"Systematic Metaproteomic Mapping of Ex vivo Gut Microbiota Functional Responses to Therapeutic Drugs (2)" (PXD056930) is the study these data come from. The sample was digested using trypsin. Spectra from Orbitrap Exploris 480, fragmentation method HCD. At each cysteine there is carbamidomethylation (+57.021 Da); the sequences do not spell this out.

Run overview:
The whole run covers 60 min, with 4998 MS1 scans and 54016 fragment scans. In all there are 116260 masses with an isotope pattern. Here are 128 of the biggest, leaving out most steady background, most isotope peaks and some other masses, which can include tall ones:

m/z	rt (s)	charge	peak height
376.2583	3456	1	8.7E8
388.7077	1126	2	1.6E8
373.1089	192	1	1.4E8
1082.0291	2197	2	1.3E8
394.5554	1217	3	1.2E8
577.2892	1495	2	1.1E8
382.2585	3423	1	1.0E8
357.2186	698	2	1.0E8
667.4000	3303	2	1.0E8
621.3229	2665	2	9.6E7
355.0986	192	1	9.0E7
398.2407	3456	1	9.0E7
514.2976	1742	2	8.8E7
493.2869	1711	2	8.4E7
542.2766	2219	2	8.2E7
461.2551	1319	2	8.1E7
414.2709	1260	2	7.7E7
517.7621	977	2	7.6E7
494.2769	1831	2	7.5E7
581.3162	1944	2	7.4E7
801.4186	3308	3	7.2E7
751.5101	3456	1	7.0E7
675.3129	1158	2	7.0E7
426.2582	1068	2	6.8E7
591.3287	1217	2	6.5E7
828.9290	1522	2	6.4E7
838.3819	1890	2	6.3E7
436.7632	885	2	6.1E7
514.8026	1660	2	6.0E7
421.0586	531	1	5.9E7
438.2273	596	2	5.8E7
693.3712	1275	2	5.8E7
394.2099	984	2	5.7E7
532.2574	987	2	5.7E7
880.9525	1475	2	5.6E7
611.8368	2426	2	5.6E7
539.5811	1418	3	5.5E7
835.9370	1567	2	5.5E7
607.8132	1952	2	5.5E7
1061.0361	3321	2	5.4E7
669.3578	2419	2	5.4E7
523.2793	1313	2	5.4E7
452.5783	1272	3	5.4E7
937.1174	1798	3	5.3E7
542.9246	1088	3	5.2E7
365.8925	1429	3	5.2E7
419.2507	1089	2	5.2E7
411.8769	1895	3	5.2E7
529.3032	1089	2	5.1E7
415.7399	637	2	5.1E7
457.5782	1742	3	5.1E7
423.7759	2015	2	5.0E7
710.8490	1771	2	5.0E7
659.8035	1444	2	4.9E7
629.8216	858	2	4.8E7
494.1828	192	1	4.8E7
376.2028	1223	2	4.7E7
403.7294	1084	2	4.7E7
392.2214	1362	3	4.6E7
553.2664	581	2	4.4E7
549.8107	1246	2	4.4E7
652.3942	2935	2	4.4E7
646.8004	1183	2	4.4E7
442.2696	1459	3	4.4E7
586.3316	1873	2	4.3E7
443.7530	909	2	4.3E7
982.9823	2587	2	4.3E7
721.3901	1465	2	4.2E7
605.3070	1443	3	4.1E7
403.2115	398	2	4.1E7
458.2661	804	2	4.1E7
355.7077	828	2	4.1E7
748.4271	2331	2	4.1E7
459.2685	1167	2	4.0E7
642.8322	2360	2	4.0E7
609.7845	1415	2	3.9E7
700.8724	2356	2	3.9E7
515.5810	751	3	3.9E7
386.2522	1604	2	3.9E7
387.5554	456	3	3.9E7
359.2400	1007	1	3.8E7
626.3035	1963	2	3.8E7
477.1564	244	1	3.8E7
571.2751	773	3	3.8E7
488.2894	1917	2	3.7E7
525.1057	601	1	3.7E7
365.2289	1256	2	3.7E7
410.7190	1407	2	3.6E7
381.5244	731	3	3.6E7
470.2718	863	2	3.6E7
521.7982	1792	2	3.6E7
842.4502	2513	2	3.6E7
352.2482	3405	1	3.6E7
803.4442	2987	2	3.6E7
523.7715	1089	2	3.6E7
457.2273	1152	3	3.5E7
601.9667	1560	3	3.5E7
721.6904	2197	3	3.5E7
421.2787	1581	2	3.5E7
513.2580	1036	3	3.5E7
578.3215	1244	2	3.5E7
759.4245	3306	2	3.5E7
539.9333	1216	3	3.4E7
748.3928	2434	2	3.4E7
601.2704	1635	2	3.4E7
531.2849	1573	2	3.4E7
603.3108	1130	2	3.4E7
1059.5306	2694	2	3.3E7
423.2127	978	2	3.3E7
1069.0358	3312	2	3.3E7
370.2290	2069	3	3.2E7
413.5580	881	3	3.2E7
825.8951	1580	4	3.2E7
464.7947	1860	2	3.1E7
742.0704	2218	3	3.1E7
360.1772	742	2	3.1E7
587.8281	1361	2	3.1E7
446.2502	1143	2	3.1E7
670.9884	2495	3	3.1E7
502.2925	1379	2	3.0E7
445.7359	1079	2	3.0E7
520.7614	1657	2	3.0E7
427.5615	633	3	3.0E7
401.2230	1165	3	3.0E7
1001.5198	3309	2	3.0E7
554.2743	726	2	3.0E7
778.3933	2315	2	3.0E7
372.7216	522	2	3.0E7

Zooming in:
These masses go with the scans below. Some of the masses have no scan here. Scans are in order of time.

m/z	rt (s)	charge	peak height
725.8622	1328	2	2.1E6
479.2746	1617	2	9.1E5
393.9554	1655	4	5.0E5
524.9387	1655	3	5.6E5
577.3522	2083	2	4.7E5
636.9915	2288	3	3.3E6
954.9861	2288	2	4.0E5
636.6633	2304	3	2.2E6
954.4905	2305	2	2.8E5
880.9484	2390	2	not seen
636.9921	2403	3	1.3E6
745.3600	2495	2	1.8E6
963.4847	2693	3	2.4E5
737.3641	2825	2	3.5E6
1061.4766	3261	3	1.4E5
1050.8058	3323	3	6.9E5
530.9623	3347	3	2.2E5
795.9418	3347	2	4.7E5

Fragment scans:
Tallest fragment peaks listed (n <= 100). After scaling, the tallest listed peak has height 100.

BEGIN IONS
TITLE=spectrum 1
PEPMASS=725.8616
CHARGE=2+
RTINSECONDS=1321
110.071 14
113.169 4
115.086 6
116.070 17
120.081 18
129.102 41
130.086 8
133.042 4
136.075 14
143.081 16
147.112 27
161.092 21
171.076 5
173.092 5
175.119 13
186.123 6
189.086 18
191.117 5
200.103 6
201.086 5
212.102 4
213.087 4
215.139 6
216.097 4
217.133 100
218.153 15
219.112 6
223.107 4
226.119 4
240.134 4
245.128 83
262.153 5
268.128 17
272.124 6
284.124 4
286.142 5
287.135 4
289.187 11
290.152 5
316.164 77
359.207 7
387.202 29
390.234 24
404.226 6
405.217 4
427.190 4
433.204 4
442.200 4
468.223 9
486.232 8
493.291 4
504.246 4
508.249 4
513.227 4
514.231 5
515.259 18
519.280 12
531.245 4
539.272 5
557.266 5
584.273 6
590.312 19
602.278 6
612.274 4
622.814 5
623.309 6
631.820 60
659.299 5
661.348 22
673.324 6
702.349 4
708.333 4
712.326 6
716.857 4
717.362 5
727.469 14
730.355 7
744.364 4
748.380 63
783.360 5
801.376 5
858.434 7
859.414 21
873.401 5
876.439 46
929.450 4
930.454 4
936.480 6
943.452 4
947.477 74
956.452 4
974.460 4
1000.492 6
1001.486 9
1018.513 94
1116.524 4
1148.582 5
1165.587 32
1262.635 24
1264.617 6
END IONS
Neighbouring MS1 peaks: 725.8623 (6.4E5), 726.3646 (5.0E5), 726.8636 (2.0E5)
Peak identities:
mz,ion
217.133,internal PF-CO
1018.513,y11
245.128,internal PF
316.164,internal PFA
947.477,y10
748.380,y8
631.820,y13++
876.439,y9
129.102,y1-H2O
1165.587,y12
387.202,internal PFAA
147.112,y1
390.234,y4
1262.635,y13
661.348,y7
859.414,y9-NH3
161.092,a2
590.312,y6
120.081,immonium F
515.259,internal PFAAQ
189.086,b2
268.128,b3-H2O
143.081,internal AA
519.280,y5
289.187,y3
1001.486,y11-NH3
486.232,b5-H2O
130.086,y1-NH3
858.434,y9-H2O
200.103,internal AQ
623.309,y13-NH3++
219.112,internal FA
115.086,internal AA-CO
272.124,internal AAE
171.076,b2-H2O
173.092,internal TA
622.814,y13-H2O++
191.117,internal FA-CO
201.086,internal AE
717.362,prec-H2O++ isotope
286.142,b3
557.266,b6-H2O
433.204,b4
930.454,y10-NH3
287.135,internal AQS
216.097,internal QS
504.246,b5
716.857,prec-H2O++
Top hit: STPFAAQSAAETAAK [0.99]

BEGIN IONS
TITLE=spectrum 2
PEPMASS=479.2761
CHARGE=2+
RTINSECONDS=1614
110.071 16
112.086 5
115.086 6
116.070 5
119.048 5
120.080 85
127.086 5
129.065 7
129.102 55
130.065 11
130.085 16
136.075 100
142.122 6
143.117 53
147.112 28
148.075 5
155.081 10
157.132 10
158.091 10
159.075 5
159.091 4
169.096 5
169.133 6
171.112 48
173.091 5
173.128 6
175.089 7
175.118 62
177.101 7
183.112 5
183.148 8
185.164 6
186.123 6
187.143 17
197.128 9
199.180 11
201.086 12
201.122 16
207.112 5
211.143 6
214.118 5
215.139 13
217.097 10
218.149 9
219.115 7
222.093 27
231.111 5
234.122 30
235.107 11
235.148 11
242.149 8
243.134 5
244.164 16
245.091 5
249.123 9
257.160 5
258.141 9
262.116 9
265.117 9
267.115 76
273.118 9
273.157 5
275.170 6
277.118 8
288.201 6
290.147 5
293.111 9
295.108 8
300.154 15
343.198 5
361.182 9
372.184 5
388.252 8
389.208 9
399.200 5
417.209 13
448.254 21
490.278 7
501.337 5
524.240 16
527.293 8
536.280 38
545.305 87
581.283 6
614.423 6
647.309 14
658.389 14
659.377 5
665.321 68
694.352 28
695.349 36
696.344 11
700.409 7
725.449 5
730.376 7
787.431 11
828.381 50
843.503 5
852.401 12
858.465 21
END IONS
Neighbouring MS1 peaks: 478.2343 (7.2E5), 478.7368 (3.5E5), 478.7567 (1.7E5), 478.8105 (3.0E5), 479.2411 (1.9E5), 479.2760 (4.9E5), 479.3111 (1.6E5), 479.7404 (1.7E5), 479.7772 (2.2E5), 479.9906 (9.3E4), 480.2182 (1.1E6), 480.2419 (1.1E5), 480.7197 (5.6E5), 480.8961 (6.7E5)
Peak identities:
mz,ion
545.305,y5
120.080,immonium F
129.102,y1-H2O
143.117,a2
171.112,b2
147.112,y1
448.254,y4
858.465,y8
130.085,y1-NH3
300.154,b3
658.389,y6
787.431,y7
273.157,y5++
399.200,internal PPGF
Top hit: VAELPPGFK [0.90]

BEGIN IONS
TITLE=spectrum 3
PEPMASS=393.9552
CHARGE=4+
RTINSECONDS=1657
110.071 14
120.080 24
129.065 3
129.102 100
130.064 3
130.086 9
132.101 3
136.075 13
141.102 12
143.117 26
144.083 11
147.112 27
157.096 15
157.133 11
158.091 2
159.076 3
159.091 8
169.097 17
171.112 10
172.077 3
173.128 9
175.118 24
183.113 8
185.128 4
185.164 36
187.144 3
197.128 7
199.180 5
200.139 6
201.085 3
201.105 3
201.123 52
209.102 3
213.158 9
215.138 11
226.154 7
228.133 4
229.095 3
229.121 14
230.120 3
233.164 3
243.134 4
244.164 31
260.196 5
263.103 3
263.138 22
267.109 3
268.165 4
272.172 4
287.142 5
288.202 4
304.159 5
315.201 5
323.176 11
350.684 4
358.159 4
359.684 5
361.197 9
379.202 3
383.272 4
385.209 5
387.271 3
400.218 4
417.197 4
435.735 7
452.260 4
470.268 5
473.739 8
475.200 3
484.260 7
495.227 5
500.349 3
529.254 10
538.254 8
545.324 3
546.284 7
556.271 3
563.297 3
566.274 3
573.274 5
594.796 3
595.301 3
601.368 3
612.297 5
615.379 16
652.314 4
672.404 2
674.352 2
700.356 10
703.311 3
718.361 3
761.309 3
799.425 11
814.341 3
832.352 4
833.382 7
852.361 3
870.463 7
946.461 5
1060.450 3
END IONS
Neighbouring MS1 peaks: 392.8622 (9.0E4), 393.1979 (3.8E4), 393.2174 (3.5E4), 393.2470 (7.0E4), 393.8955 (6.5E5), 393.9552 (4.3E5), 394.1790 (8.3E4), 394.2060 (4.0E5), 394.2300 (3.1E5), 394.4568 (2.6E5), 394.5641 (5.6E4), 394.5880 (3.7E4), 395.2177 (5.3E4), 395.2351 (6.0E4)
Peak identities:
mz,ion
129.102,a2
244.164,y2
147.112,y1
157.096,b2
110.071,immonium H
700.356,y6-H2O
529.254,y9-H2O++
130.086,y1-NH3
538.254,y9++
473.739,y8++
226.154,y2-H2O
833.382,y7
359.684,y6++
385.209,b4
315.201,y3
946.461,y8
358.159,internal DIE
417.197,y7++
652.314,y11++
350.684,y6-H2O++
452.260,y4
718.361,y6
595.301,y10++ isotope
594.796,y10++
563.297,y5-H2O
475.200,internal HEHA
Top hit: GVIDIELDHEHAPK [0.99]

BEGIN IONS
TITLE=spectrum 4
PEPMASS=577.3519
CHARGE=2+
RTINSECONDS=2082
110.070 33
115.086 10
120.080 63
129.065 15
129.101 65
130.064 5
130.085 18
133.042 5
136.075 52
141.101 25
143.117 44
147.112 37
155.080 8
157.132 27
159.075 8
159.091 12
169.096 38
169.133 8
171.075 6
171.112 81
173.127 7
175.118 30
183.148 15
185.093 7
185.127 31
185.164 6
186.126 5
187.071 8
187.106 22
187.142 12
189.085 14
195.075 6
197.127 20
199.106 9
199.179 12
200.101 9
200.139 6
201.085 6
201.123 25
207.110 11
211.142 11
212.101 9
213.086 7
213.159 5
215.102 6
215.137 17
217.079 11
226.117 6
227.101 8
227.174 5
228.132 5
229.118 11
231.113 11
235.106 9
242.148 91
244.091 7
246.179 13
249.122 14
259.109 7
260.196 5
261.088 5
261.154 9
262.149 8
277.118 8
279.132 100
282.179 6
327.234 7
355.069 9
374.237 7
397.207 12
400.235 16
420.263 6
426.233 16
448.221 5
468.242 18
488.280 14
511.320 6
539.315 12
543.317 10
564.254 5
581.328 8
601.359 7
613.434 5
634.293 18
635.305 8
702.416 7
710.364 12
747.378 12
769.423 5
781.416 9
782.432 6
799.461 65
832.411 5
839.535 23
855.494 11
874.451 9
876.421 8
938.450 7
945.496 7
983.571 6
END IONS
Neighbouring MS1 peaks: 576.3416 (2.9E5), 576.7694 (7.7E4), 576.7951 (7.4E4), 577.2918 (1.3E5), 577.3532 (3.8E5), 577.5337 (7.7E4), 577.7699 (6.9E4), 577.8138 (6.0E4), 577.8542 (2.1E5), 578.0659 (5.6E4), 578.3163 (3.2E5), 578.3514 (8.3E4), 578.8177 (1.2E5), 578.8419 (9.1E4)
Peak identities:
mz,ion
242.148,b3
171.112,b2
129.101,y1-H2O
799.461,y8
143.117,a2
147.112,y1
187.106,y2-NH3
130.085,y1-NH3
400.235,y8++
426.233,internal PTIN
488.280,y5
539.315,internal PTINI
261.154,y3
702.416,y7
374.237,y4
601.359,y6
282.179,internal ALP
782.432,y8-NH3
228.132,internal IGG
Top hit: VAALPTINIGGK [0.99]

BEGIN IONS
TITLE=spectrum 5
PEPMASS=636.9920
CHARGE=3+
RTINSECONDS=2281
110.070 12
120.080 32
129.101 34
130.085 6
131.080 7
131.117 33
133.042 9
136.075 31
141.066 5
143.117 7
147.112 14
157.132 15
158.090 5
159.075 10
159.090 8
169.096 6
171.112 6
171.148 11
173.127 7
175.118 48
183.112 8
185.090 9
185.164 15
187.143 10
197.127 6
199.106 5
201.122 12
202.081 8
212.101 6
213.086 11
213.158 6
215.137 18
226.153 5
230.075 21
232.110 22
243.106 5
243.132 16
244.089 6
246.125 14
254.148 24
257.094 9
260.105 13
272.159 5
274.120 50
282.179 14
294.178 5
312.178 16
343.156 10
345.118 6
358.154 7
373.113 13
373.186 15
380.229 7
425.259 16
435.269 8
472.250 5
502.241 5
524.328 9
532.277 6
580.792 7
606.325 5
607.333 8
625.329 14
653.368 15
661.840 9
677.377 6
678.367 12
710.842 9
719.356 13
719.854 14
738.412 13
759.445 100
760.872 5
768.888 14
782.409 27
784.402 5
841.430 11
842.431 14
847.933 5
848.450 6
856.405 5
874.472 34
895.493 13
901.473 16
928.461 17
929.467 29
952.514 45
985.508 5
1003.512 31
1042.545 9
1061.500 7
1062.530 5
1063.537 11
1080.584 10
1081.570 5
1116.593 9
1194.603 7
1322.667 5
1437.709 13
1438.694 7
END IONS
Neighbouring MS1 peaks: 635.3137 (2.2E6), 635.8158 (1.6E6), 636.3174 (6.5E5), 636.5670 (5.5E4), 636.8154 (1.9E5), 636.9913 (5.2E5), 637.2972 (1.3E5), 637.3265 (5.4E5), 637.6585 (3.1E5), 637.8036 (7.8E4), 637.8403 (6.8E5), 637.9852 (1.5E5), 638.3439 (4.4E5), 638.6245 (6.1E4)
Peak identities:
mz,ion
274.120,b2
175.118,y1
952.514,y8
782.409,y6
425.259,y3
312.178,y2
653.368,y5
373.186,b3
768.888,y14++
719.854,y13++ isotope
246.125,a2
895.493,y7
719.356,y13++
1437.709,y13
110.070,immonium H
1063.537,y9-NH3
1080.584,y9
343.156,internal VN[Deamidated]GA
524.328,y4
133.042,immonium C(cam)
661.840,y12++
710.842,y13-NH3++
1194.603,y10
532.277,y9-NH3++
158.090,y1-NH3
472.250,b4
243.106,internal GAN
1322.667,y12
Top hit: ICVVN[Deamidated]GANQGLEEVLHR [0.99]

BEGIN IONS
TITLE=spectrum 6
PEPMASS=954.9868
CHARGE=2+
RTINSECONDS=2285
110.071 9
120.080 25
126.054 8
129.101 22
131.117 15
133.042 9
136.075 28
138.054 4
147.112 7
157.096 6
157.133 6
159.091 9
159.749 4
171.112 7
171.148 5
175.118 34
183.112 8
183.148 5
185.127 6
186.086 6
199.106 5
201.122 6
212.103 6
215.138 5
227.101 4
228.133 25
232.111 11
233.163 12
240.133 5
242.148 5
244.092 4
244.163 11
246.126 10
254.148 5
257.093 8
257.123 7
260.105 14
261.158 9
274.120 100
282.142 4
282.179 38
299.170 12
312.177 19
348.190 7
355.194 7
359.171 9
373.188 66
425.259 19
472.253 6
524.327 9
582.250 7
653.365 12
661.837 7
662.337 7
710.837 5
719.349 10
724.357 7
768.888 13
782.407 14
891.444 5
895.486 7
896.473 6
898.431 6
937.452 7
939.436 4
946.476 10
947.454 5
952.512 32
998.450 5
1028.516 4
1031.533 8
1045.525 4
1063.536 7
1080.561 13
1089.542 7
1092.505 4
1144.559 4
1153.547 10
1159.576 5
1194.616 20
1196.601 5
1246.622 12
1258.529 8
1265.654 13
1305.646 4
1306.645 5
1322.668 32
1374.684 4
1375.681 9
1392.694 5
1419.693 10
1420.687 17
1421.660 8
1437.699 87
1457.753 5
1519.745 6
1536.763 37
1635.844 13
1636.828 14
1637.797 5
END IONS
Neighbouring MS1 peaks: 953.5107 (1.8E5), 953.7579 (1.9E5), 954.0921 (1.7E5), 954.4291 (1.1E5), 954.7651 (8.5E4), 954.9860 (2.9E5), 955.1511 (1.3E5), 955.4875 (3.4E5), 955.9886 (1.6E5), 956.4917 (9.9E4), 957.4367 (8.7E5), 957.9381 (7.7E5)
The same neutral mass as scan 5, in a different charge state and at about the same time. Recurring here: scan 5's y8, y9, y10, y12, y12++, y13, y13++ and y14++.
Peak identities:
mz,ion
274.120,b2
1437.699,y13
373.188,b3
1536.763,y14
175.118,y1
952.512,y8
1322.668,y12
1194.616,y10
425.259,y3
312.177,y2
1420.687,y13-NH3
782.407,y6
260.105,internal CV
1635.844,y15
768.888,y14++
1265.654,y11
1080.561,y9
653.365,y5
299.170,internal QGL
232.111,internal CV-CO
946.476,prec-NH3++
719.349,y13++
1419.693,y13-H2O
246.126,a2
110.071,immonium H
359.171,internal CVV
524.327,y4
133.042,immonium C(cam)
662.337,y12++ isotope
1063.536,y9-NH3
895.486,y7
171.112,internal GL
661.837,y12++
1519.745,y14-NH3
898.431,y16++
186.086,internal AN
472.253,b4
710.837,y13-NH3++
1306.645,y12-NH3 isotope
244.092,internal N[Deamidated]GA
939.436,b9-H2O
1305.646,y12-NH3
Top hit: ICVVN[Deamidated]GANQGLEEVLHR [0.99]

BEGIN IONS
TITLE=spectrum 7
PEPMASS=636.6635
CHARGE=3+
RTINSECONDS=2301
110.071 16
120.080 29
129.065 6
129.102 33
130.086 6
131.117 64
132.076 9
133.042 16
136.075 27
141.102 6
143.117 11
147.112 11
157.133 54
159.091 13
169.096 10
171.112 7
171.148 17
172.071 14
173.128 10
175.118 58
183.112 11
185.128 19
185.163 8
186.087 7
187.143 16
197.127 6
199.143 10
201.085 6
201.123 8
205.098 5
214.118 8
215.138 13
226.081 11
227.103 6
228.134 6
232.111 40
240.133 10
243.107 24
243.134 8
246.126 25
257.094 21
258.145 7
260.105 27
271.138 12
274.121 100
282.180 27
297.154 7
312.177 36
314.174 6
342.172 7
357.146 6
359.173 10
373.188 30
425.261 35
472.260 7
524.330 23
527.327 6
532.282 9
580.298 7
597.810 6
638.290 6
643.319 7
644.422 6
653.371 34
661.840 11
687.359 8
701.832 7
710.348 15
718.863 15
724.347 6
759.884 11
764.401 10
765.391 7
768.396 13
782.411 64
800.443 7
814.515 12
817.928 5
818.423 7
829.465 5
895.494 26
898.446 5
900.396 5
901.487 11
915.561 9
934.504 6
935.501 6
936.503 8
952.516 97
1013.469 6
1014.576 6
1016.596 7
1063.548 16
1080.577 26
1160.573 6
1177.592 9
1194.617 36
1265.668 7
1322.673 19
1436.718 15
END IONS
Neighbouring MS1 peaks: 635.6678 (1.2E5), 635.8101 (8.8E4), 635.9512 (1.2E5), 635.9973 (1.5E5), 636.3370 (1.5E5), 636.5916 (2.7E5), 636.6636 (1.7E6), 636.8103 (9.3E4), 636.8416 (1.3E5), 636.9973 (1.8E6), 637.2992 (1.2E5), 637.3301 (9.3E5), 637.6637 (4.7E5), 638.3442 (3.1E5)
Compared with scan 5, this peptide measures about 0.99 Da lighter. Shared peaks include scan 5's y5, y6, y7, y8, y9, y10, y12 and y12++. Moved by the same mass, divided by the ion's charge: that scan's y13 to 1436.718, y13++ to 718.863, y14++ to 768.396.
Peak identities:
mz,ion
274.121,b2
952.516,y8
782.411,y6
175.118,y1
232.111,internal CV-CO
1194.617,y10
312.177,y2
425.261,y3
653.371,y5
373.188,b3
260.105,internal CV
1080.577,y9
895.494,y7
246.126,a2
243.107,internal NQ
524.330,y4
1322.673,y12
171.148,internal VV-CO
110.071,immonium H
133.042,immonium C(cam)
1063.548,y9-NH3
718.863,y13++
710.348,y13-NH3++
1436.718,y13
172.071,internal NG
215.138,internal LE-CO
768.396,y14++
271.138,internal VNG
759.884,y14-NH3++
661.840,y12++
143.117,internal GL-CO
359.173,internal CVV
199.143,internal VV
764.401,y6-H2O
532.282,y9-NH3++
1177.592,y10-NH3
243.134,internal LE
214.118,internal VN
171.112,internal GL
765.391,y6-NH3
818.423,y15++ isotope
186.087,internal AN
472.260,b4
643.319,b6
129.065,internal GA
597.810,y10++
935.501,y8-H2O isotope
934.504,y8-H2O
817.928,y15++
Top hit: ICVVNGANQGLEEVLHR [0.99]
Another precursor seems to contribute: ASVLTLCPLAAR (2+, m/z 636.36): b3 258.145, y5 527.327, y6 687.359, y7 800.443, y8 901.487, y9 1014.576

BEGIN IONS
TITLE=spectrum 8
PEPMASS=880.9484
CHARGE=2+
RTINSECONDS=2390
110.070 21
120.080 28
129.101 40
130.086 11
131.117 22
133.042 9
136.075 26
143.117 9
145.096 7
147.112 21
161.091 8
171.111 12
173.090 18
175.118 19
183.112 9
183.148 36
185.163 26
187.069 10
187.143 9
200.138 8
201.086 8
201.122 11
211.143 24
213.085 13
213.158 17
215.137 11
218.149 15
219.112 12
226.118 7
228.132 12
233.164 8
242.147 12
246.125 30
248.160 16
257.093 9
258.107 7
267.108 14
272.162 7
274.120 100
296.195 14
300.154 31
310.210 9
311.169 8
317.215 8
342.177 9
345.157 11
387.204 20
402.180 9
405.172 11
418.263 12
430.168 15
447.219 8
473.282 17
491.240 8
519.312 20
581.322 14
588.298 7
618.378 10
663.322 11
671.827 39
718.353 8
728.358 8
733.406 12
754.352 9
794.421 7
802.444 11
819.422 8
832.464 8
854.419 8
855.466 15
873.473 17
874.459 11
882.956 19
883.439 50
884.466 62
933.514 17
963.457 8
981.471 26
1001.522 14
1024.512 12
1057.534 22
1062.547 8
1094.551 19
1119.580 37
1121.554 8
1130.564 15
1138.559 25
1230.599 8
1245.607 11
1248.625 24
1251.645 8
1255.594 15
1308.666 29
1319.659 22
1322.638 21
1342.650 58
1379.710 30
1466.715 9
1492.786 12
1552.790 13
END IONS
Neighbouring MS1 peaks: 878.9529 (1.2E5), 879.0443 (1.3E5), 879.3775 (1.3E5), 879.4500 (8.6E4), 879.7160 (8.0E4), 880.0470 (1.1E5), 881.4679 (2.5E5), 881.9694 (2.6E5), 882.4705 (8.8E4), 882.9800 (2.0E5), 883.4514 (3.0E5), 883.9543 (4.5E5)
Peak identities: no ion series assigned
Top hit: no peptide assigned

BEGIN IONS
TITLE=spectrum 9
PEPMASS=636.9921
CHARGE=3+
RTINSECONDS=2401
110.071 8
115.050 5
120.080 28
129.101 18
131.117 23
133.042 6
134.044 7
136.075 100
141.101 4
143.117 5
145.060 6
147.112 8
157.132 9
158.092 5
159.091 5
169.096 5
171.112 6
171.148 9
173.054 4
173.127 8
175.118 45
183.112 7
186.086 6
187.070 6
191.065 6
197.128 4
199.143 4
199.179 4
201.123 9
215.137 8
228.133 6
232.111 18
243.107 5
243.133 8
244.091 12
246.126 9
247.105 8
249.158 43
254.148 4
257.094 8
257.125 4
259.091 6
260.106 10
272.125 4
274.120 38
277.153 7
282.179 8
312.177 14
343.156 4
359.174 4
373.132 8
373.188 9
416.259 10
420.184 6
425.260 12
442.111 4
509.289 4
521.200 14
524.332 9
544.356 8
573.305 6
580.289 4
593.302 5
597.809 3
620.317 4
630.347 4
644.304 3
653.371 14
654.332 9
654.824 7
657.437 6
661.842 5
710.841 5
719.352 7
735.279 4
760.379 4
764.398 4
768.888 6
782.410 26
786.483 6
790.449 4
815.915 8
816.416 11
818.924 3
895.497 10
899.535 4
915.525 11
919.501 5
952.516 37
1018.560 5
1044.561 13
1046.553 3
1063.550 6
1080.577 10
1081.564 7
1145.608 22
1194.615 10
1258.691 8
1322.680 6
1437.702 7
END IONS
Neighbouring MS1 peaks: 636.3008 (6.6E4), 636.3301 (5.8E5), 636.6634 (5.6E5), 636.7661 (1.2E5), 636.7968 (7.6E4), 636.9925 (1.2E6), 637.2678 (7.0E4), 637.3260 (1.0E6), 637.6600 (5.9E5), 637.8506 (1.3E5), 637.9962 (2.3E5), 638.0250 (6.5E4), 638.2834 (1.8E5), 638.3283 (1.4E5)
Same precursor as scan 5, but 2 min later. Recurring here: scan 5's y8, y9, y10, y12, y12++, y13, y13++ and y14++.
Peak identities:
mz,ion
175.118,y1
274.120,b2
952.516,y8
782.410,y6
653.371,y5
312.177,y2
425.260,y3
244.091,internal N[Deamidated]GA
895.497,y7
1194.615,y10
1080.577,y9
246.126,a2
373.188,b3
524.332,y4
110.071,immonium H
1437.702,y13
719.352,y13++
768.888,y14++
133.042,immonium C(cam)
1063.550,y9-NH3
1322.680,y12
158.092,y1-NH3
243.107,internal GAN
661.842,y12++
710.841,y13-NH3++
760.379,y14-NH3++
272.125,internal VN[Deamidated]G
764.398,y6-H2O
359.174,internal CVV
597.809,y10++
644.304,b6
Top hit: ICVVN[Deamidated]GANQGLEEVLHR [0.99]

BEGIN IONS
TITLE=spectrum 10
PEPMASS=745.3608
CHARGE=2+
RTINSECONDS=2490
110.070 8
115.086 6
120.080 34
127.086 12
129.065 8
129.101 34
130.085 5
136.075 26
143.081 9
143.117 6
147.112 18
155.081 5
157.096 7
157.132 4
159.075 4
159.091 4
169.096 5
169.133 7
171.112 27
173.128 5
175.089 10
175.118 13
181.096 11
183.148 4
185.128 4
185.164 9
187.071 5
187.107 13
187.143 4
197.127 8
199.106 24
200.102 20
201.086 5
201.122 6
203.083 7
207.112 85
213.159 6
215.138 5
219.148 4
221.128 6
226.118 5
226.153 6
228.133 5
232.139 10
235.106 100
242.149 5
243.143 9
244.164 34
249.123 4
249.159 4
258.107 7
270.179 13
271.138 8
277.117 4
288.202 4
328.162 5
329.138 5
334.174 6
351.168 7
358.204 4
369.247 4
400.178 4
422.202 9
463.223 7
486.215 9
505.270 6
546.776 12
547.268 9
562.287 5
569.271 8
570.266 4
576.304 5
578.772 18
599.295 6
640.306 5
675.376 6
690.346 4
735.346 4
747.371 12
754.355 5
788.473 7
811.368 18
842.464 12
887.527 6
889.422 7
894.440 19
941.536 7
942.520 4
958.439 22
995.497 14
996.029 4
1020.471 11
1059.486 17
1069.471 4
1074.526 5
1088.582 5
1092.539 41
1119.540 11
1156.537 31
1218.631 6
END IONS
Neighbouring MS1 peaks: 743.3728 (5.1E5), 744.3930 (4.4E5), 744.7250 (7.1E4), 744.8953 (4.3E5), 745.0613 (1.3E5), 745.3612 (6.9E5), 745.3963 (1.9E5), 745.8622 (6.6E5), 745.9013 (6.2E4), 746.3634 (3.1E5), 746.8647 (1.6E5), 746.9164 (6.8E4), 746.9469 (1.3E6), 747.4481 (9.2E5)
Peak identities:
mz,ion
235.106,b2
207.112,a2
1092.539,y11-CH4SO
120.080,immonium F
129.101,y1-H2O
1156.537,y11
958.439,y9
894.440,y9-CH4SO
578.772,y11++
147.112,y1
811.368,y8
1059.486,y10
747.371,y8-CH4SO
546.776,y11-CH4SO++
422.202,y4
569.271,y5
351.168,y3
334.174,b3
505.270,y5-CH4SO
754.355,y7
640.306,y6
130.085,y1-NH3
277.117,y2-NH3
358.204,y4-CH4SO
Top hit: SFVPTFGNAFAGM[Oxidation]K [0.99]

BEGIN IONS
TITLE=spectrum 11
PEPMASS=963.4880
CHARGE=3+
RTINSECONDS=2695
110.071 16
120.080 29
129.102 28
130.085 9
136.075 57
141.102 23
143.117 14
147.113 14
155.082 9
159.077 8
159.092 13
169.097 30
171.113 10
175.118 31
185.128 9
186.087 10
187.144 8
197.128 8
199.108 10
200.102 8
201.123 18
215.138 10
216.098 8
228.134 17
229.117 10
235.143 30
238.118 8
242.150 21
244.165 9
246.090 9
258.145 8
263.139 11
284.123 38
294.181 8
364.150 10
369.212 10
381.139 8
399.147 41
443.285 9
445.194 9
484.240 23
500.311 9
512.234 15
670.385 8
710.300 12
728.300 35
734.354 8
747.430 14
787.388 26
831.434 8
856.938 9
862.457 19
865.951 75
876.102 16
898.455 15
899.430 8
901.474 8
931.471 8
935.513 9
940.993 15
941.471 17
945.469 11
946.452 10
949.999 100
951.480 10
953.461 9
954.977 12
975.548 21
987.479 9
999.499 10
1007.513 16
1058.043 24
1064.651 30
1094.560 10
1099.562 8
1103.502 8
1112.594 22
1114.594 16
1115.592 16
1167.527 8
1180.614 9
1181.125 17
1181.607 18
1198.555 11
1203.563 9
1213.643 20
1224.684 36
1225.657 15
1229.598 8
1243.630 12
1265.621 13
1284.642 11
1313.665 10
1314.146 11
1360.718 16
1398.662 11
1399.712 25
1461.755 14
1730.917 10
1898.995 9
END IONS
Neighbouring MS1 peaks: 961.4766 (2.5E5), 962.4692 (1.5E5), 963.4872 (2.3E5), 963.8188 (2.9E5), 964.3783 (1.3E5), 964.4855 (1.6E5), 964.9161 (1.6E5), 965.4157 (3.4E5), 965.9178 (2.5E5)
Peak identities:
mz,ion
949.999,y18++
865.951,y16++
136.075,immonium Y
399.147,internal PADD
284.123,internal PAD
175.118,y1
235.143,a2
120.080,immonium F
1058.043,y20++
1112.594,y10
975.548,y9
1213.643,y11
862.457,y8
941.471,y18-NH3++
110.071,immonium H
1007.513,y19++
1360.718,y12
1114.594,y21++
876.102,y25+++
512.234,internal PADDL
940.993,y18-H2O++
1461.755,y13
747.430,y7
1314.146,b25++
263.139,b2
1730.917,y16
1313.665,y25++
856.938,y16-H2O++
445.194,internal DDLT
1898.995,y18
1229.598,y23++
901.474,y17++
Top hit: YVPADDLTDPAPATTFTHLDATTVLSR [0.99]

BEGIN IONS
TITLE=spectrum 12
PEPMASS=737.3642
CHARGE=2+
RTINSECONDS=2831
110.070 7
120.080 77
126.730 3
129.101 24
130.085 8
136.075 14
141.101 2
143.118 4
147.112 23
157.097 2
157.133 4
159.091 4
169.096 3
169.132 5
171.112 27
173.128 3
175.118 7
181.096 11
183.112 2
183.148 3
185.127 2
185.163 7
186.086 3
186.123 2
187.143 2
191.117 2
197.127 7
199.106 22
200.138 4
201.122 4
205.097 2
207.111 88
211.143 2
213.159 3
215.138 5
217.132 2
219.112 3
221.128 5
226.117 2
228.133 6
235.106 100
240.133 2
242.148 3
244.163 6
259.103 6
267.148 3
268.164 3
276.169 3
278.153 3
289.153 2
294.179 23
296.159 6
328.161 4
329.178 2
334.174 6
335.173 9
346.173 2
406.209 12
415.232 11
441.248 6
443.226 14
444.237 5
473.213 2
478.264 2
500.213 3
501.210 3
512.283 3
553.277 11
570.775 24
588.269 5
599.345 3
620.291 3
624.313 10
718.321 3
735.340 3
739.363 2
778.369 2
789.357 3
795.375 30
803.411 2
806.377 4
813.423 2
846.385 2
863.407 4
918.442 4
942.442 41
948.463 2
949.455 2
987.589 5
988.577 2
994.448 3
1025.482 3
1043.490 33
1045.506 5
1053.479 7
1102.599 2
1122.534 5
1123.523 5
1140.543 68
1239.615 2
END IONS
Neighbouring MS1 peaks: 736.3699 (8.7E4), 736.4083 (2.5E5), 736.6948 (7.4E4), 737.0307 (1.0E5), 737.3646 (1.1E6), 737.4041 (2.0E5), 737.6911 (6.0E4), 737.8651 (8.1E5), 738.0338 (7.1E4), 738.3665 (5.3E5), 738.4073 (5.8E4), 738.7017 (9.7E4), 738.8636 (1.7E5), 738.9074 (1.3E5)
Relative to scan 10, the neutral mass is about 15.99 Da lighter. The peaks in common include that scan's b2, b3 and y1. Moved by the same mass: scan 10's y3 to 335.173, y4 to 406.209, y5 to 553.277, y6 to 624.313, y8 to 795.375.
Peak identities:
mz,ion
235.106,b2
207.111,a2
120.080,immonium F
1140.543,y11
942.442,y9
1043.490,y10
795.375,y8
171.112,internal PT-CO
129.101,y1-H2O
570.775,y11++
147.112,y1
199.106,internal PT
406.209,y4
553.277,y5
181.096,internal PT-H2O
624.313,y6
335.173,y3
130.085,y1-NH3
197.127,internal VP
334.174,b3
1123.523,y11-NH3
169.132,internal VP-CO
328.161,internal PTF-H2O
278.153,y2
1025.482,y10-H2O
186.086,internal NA
219.112,internal AF
191.117,internal AF-CO
346.173,internal PTF
205.097,internal FG
1239.615,y12
Top hit: SFVPTFGNAFAGMK [0.99]

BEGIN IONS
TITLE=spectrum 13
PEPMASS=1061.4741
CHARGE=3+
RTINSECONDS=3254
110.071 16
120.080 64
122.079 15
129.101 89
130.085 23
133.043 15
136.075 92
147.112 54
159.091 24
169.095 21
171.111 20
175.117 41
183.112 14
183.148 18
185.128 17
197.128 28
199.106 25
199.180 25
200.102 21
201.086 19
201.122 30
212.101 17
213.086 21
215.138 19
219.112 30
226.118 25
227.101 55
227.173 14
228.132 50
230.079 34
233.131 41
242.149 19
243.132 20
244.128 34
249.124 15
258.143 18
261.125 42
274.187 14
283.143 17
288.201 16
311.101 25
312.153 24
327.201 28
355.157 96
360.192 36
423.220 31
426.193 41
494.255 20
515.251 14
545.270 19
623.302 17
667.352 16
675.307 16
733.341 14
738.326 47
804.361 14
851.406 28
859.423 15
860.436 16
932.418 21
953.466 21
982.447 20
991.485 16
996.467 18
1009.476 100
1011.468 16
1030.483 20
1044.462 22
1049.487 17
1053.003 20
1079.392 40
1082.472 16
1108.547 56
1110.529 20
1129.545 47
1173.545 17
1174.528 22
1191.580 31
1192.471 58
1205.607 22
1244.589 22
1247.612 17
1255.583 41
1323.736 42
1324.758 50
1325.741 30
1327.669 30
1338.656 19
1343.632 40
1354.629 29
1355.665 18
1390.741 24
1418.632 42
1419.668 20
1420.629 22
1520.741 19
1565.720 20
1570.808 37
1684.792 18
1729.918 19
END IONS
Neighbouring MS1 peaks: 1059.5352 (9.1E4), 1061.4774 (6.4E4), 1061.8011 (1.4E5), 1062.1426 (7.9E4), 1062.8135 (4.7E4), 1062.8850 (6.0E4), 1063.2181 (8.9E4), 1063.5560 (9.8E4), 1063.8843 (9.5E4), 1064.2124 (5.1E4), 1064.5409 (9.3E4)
Peak identities:
mz,ion
1009.476,y9
355.157,internal PEQ
136.075,immonium Y
129.101,y1-H2O
120.080,immonium F
1192.471,b10
1108.547,y10
147.112,y1
738.326,y6
261.125,b2
1418.632,y12
426.193,internal PEQA
1255.583,y11
233.131,a2
1079.392,b9
360.192,b3
423.220,y3
1191.580,y11-CH4SO
851.406,y7
197.128,b2-CH4SO
312.153,y5++
130.085,y1-NH3
1174.528,y20++
1565.720,y13
494.255,y4
258.143,y2-H2O
623.302,y5
675.307,b6
133.043,immonium C(cam)
Top hit: M[Oxidation]IVEGECDELPEQAFYM[Oxidation]VGTIDEAFEK [0.99]

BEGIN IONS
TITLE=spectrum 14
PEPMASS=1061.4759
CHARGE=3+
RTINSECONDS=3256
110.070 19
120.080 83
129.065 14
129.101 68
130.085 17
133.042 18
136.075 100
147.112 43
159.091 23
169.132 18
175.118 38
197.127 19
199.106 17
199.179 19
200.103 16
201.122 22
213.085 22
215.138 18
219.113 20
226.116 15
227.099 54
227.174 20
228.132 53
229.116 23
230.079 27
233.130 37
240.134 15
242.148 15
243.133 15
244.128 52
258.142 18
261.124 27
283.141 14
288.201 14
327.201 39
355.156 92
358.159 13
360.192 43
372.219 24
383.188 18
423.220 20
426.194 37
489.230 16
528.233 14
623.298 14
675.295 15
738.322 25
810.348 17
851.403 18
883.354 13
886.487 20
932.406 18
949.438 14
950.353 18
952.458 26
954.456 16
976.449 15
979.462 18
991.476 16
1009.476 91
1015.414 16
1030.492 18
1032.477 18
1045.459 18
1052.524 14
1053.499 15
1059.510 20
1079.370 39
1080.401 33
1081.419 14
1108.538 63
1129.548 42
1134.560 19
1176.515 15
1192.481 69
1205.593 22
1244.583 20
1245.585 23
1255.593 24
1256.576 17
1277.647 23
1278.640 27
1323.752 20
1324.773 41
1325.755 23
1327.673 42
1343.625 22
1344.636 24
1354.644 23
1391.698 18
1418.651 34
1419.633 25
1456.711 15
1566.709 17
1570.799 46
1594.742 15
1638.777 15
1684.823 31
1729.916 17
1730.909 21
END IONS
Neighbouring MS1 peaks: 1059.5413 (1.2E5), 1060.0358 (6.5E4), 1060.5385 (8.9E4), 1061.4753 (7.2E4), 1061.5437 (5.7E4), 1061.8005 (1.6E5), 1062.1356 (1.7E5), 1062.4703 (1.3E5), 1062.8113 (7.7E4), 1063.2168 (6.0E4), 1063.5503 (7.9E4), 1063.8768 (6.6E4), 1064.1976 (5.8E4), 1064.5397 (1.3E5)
Same precursor as scan 13 and at about the same time. The peaks in common include that scan's y3, y5, y6, y7, y9, y10, y11 and y12.
Peak identities:
mz,ion
136.075,immonium Y
355.156,internal PEQ
1009.476,y9
120.080,immonium F
1192.481,b10
129.101,y1-H2O
1108.538,y10
147.112,y1
360.192,b3
233.130,a2
426.194,internal PEQA
1418.651,y12
261.124,b2
952.458,y8
738.322,y6
1255.593,y11
1354.644,y12-CH4SO
423.220,y3
197.127,b2-CH4SO
851.403,y7
258.142,y2-H2O
950.353,b8
133.042,immonium C(cam)
130.085,y1-NH3
810.348,y14-NH3++
489.230,b4
991.476,y9-H2O
675.295,b6
623.298,y5
358.159,internal DEL
Top hit: M[Oxidation]IVEGECDELPEQAFYM[Oxidation]VGTIDEAFEK [0.90]

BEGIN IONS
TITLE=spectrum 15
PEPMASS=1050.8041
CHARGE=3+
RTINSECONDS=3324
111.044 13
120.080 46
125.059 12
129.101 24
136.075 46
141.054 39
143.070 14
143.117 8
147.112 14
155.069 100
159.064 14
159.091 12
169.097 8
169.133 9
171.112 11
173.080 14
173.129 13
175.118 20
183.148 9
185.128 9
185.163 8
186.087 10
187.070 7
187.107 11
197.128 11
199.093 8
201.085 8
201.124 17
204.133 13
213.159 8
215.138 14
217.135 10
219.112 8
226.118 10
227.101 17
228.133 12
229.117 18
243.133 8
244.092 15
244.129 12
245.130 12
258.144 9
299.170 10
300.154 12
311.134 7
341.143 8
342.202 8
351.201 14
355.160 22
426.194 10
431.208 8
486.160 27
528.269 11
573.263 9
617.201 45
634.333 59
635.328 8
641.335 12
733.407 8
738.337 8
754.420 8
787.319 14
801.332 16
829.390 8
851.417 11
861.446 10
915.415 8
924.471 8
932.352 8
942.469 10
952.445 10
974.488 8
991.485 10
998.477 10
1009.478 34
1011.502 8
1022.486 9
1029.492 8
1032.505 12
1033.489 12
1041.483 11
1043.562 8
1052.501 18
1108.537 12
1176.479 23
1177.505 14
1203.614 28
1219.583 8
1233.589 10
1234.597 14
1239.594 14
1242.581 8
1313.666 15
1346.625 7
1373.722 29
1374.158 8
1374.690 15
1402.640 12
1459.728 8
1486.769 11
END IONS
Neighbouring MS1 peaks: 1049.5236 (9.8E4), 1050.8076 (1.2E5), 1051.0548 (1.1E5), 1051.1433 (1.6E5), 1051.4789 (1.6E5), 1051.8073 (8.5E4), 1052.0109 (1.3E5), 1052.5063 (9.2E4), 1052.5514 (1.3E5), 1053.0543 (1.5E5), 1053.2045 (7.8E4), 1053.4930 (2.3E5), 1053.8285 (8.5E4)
Compared with scan 13, the neutral mass is about 32.01 Da lighter. Recurring here: that scan's y1, y6, y7, y9 and y10.
Peak identities:
mz,ion
120.080,immonium F
136.075,immonium Y
1009.478,y9
129.101,y1-H2O
1176.479,b10
801.332,b7-H2O
1239.594,y11
147.112,y1
1108.537,y10
245.130,b2
1402.640,y12
851.417,y7
952.445,y8
217.135,a2
991.485,y9-H2O
258.144,y2-H2O
738.337,y6
Top hit: MIVEGECDELPEQAFYMVGTIDEAFEK [0.90]

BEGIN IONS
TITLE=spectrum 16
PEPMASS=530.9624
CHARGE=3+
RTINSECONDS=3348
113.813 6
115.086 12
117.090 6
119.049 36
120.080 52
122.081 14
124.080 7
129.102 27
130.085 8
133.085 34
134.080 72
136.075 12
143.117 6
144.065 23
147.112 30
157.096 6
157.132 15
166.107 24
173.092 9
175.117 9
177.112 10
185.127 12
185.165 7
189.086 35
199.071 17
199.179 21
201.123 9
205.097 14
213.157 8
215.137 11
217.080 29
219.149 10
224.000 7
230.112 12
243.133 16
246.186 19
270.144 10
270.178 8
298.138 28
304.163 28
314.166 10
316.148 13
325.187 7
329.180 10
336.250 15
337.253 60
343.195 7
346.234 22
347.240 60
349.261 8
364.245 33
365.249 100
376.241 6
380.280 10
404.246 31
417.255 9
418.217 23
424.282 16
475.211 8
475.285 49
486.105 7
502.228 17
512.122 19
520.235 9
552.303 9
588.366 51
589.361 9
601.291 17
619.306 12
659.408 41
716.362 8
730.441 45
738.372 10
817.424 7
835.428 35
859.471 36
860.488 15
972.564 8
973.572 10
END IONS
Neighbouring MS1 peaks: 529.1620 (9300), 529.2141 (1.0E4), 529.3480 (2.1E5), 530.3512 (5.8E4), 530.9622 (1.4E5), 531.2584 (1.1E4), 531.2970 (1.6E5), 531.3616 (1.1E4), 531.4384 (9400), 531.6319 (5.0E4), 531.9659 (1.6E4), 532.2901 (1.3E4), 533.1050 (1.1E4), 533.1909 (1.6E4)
Peak identities:
mz,ion
120.080,immonium F
588.366,y6
475.285,y5
730.441,y8
659.408,y7
189.086,a2
404.246,y4
147.112,y1
217.080,b2
304.163,internal VFG
298.138,b3-H2O
129.102,y1-H2O
199.071,b2-H2O
502.228,b5-H2O
601.291,b6-H2O
316.148,b3
230.112,internal ASA
619.306,b6
329.180,internal ASAV
314.166,internal LEA
520.235,b5
972.564,y10
270.178,internal GVL
130.085,y1-NH3
343.195,internal ALAS
Top hit: DTVFGVLEAALASAVK [0.99]

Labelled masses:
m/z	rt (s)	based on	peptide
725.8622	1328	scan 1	STPFAAQSAAETAAK
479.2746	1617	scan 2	VAELPPGFK
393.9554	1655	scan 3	GVIDIELDHEHAPK
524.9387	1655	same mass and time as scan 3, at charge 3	GVIDIELDHEHAPK
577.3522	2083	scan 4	VAALPTINIGGK
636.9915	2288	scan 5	ICVVN[Deamidated]GANQGLEEVLHR
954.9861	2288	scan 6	ICVVN[Deamidated]GANQGLEEVLHR
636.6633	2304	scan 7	ICVVNGANQGLEEVLHR
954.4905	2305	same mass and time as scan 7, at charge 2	ICVVNGANQGLEEVLHR
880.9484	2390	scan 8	unknown
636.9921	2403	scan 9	ICVVN[Deamidated]GANQGLEEVLHR
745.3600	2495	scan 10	SFVPTFGNAFAGM[Oxidation]K
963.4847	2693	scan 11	YVPADDLTDPAPATTFTHLDATTVLSR
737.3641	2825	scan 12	SFVPTFGNAFAGMK
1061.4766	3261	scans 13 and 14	M[Oxidation]IVEGECDELPEQAFYM[Oxidation]VGTIDEAFEK
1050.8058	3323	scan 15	MIVEGECDELPEQAFYMVGTIDEAFEK
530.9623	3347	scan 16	DTVFGVLEAALASAVK
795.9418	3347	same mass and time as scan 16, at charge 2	DTVFGVLEAALASAVK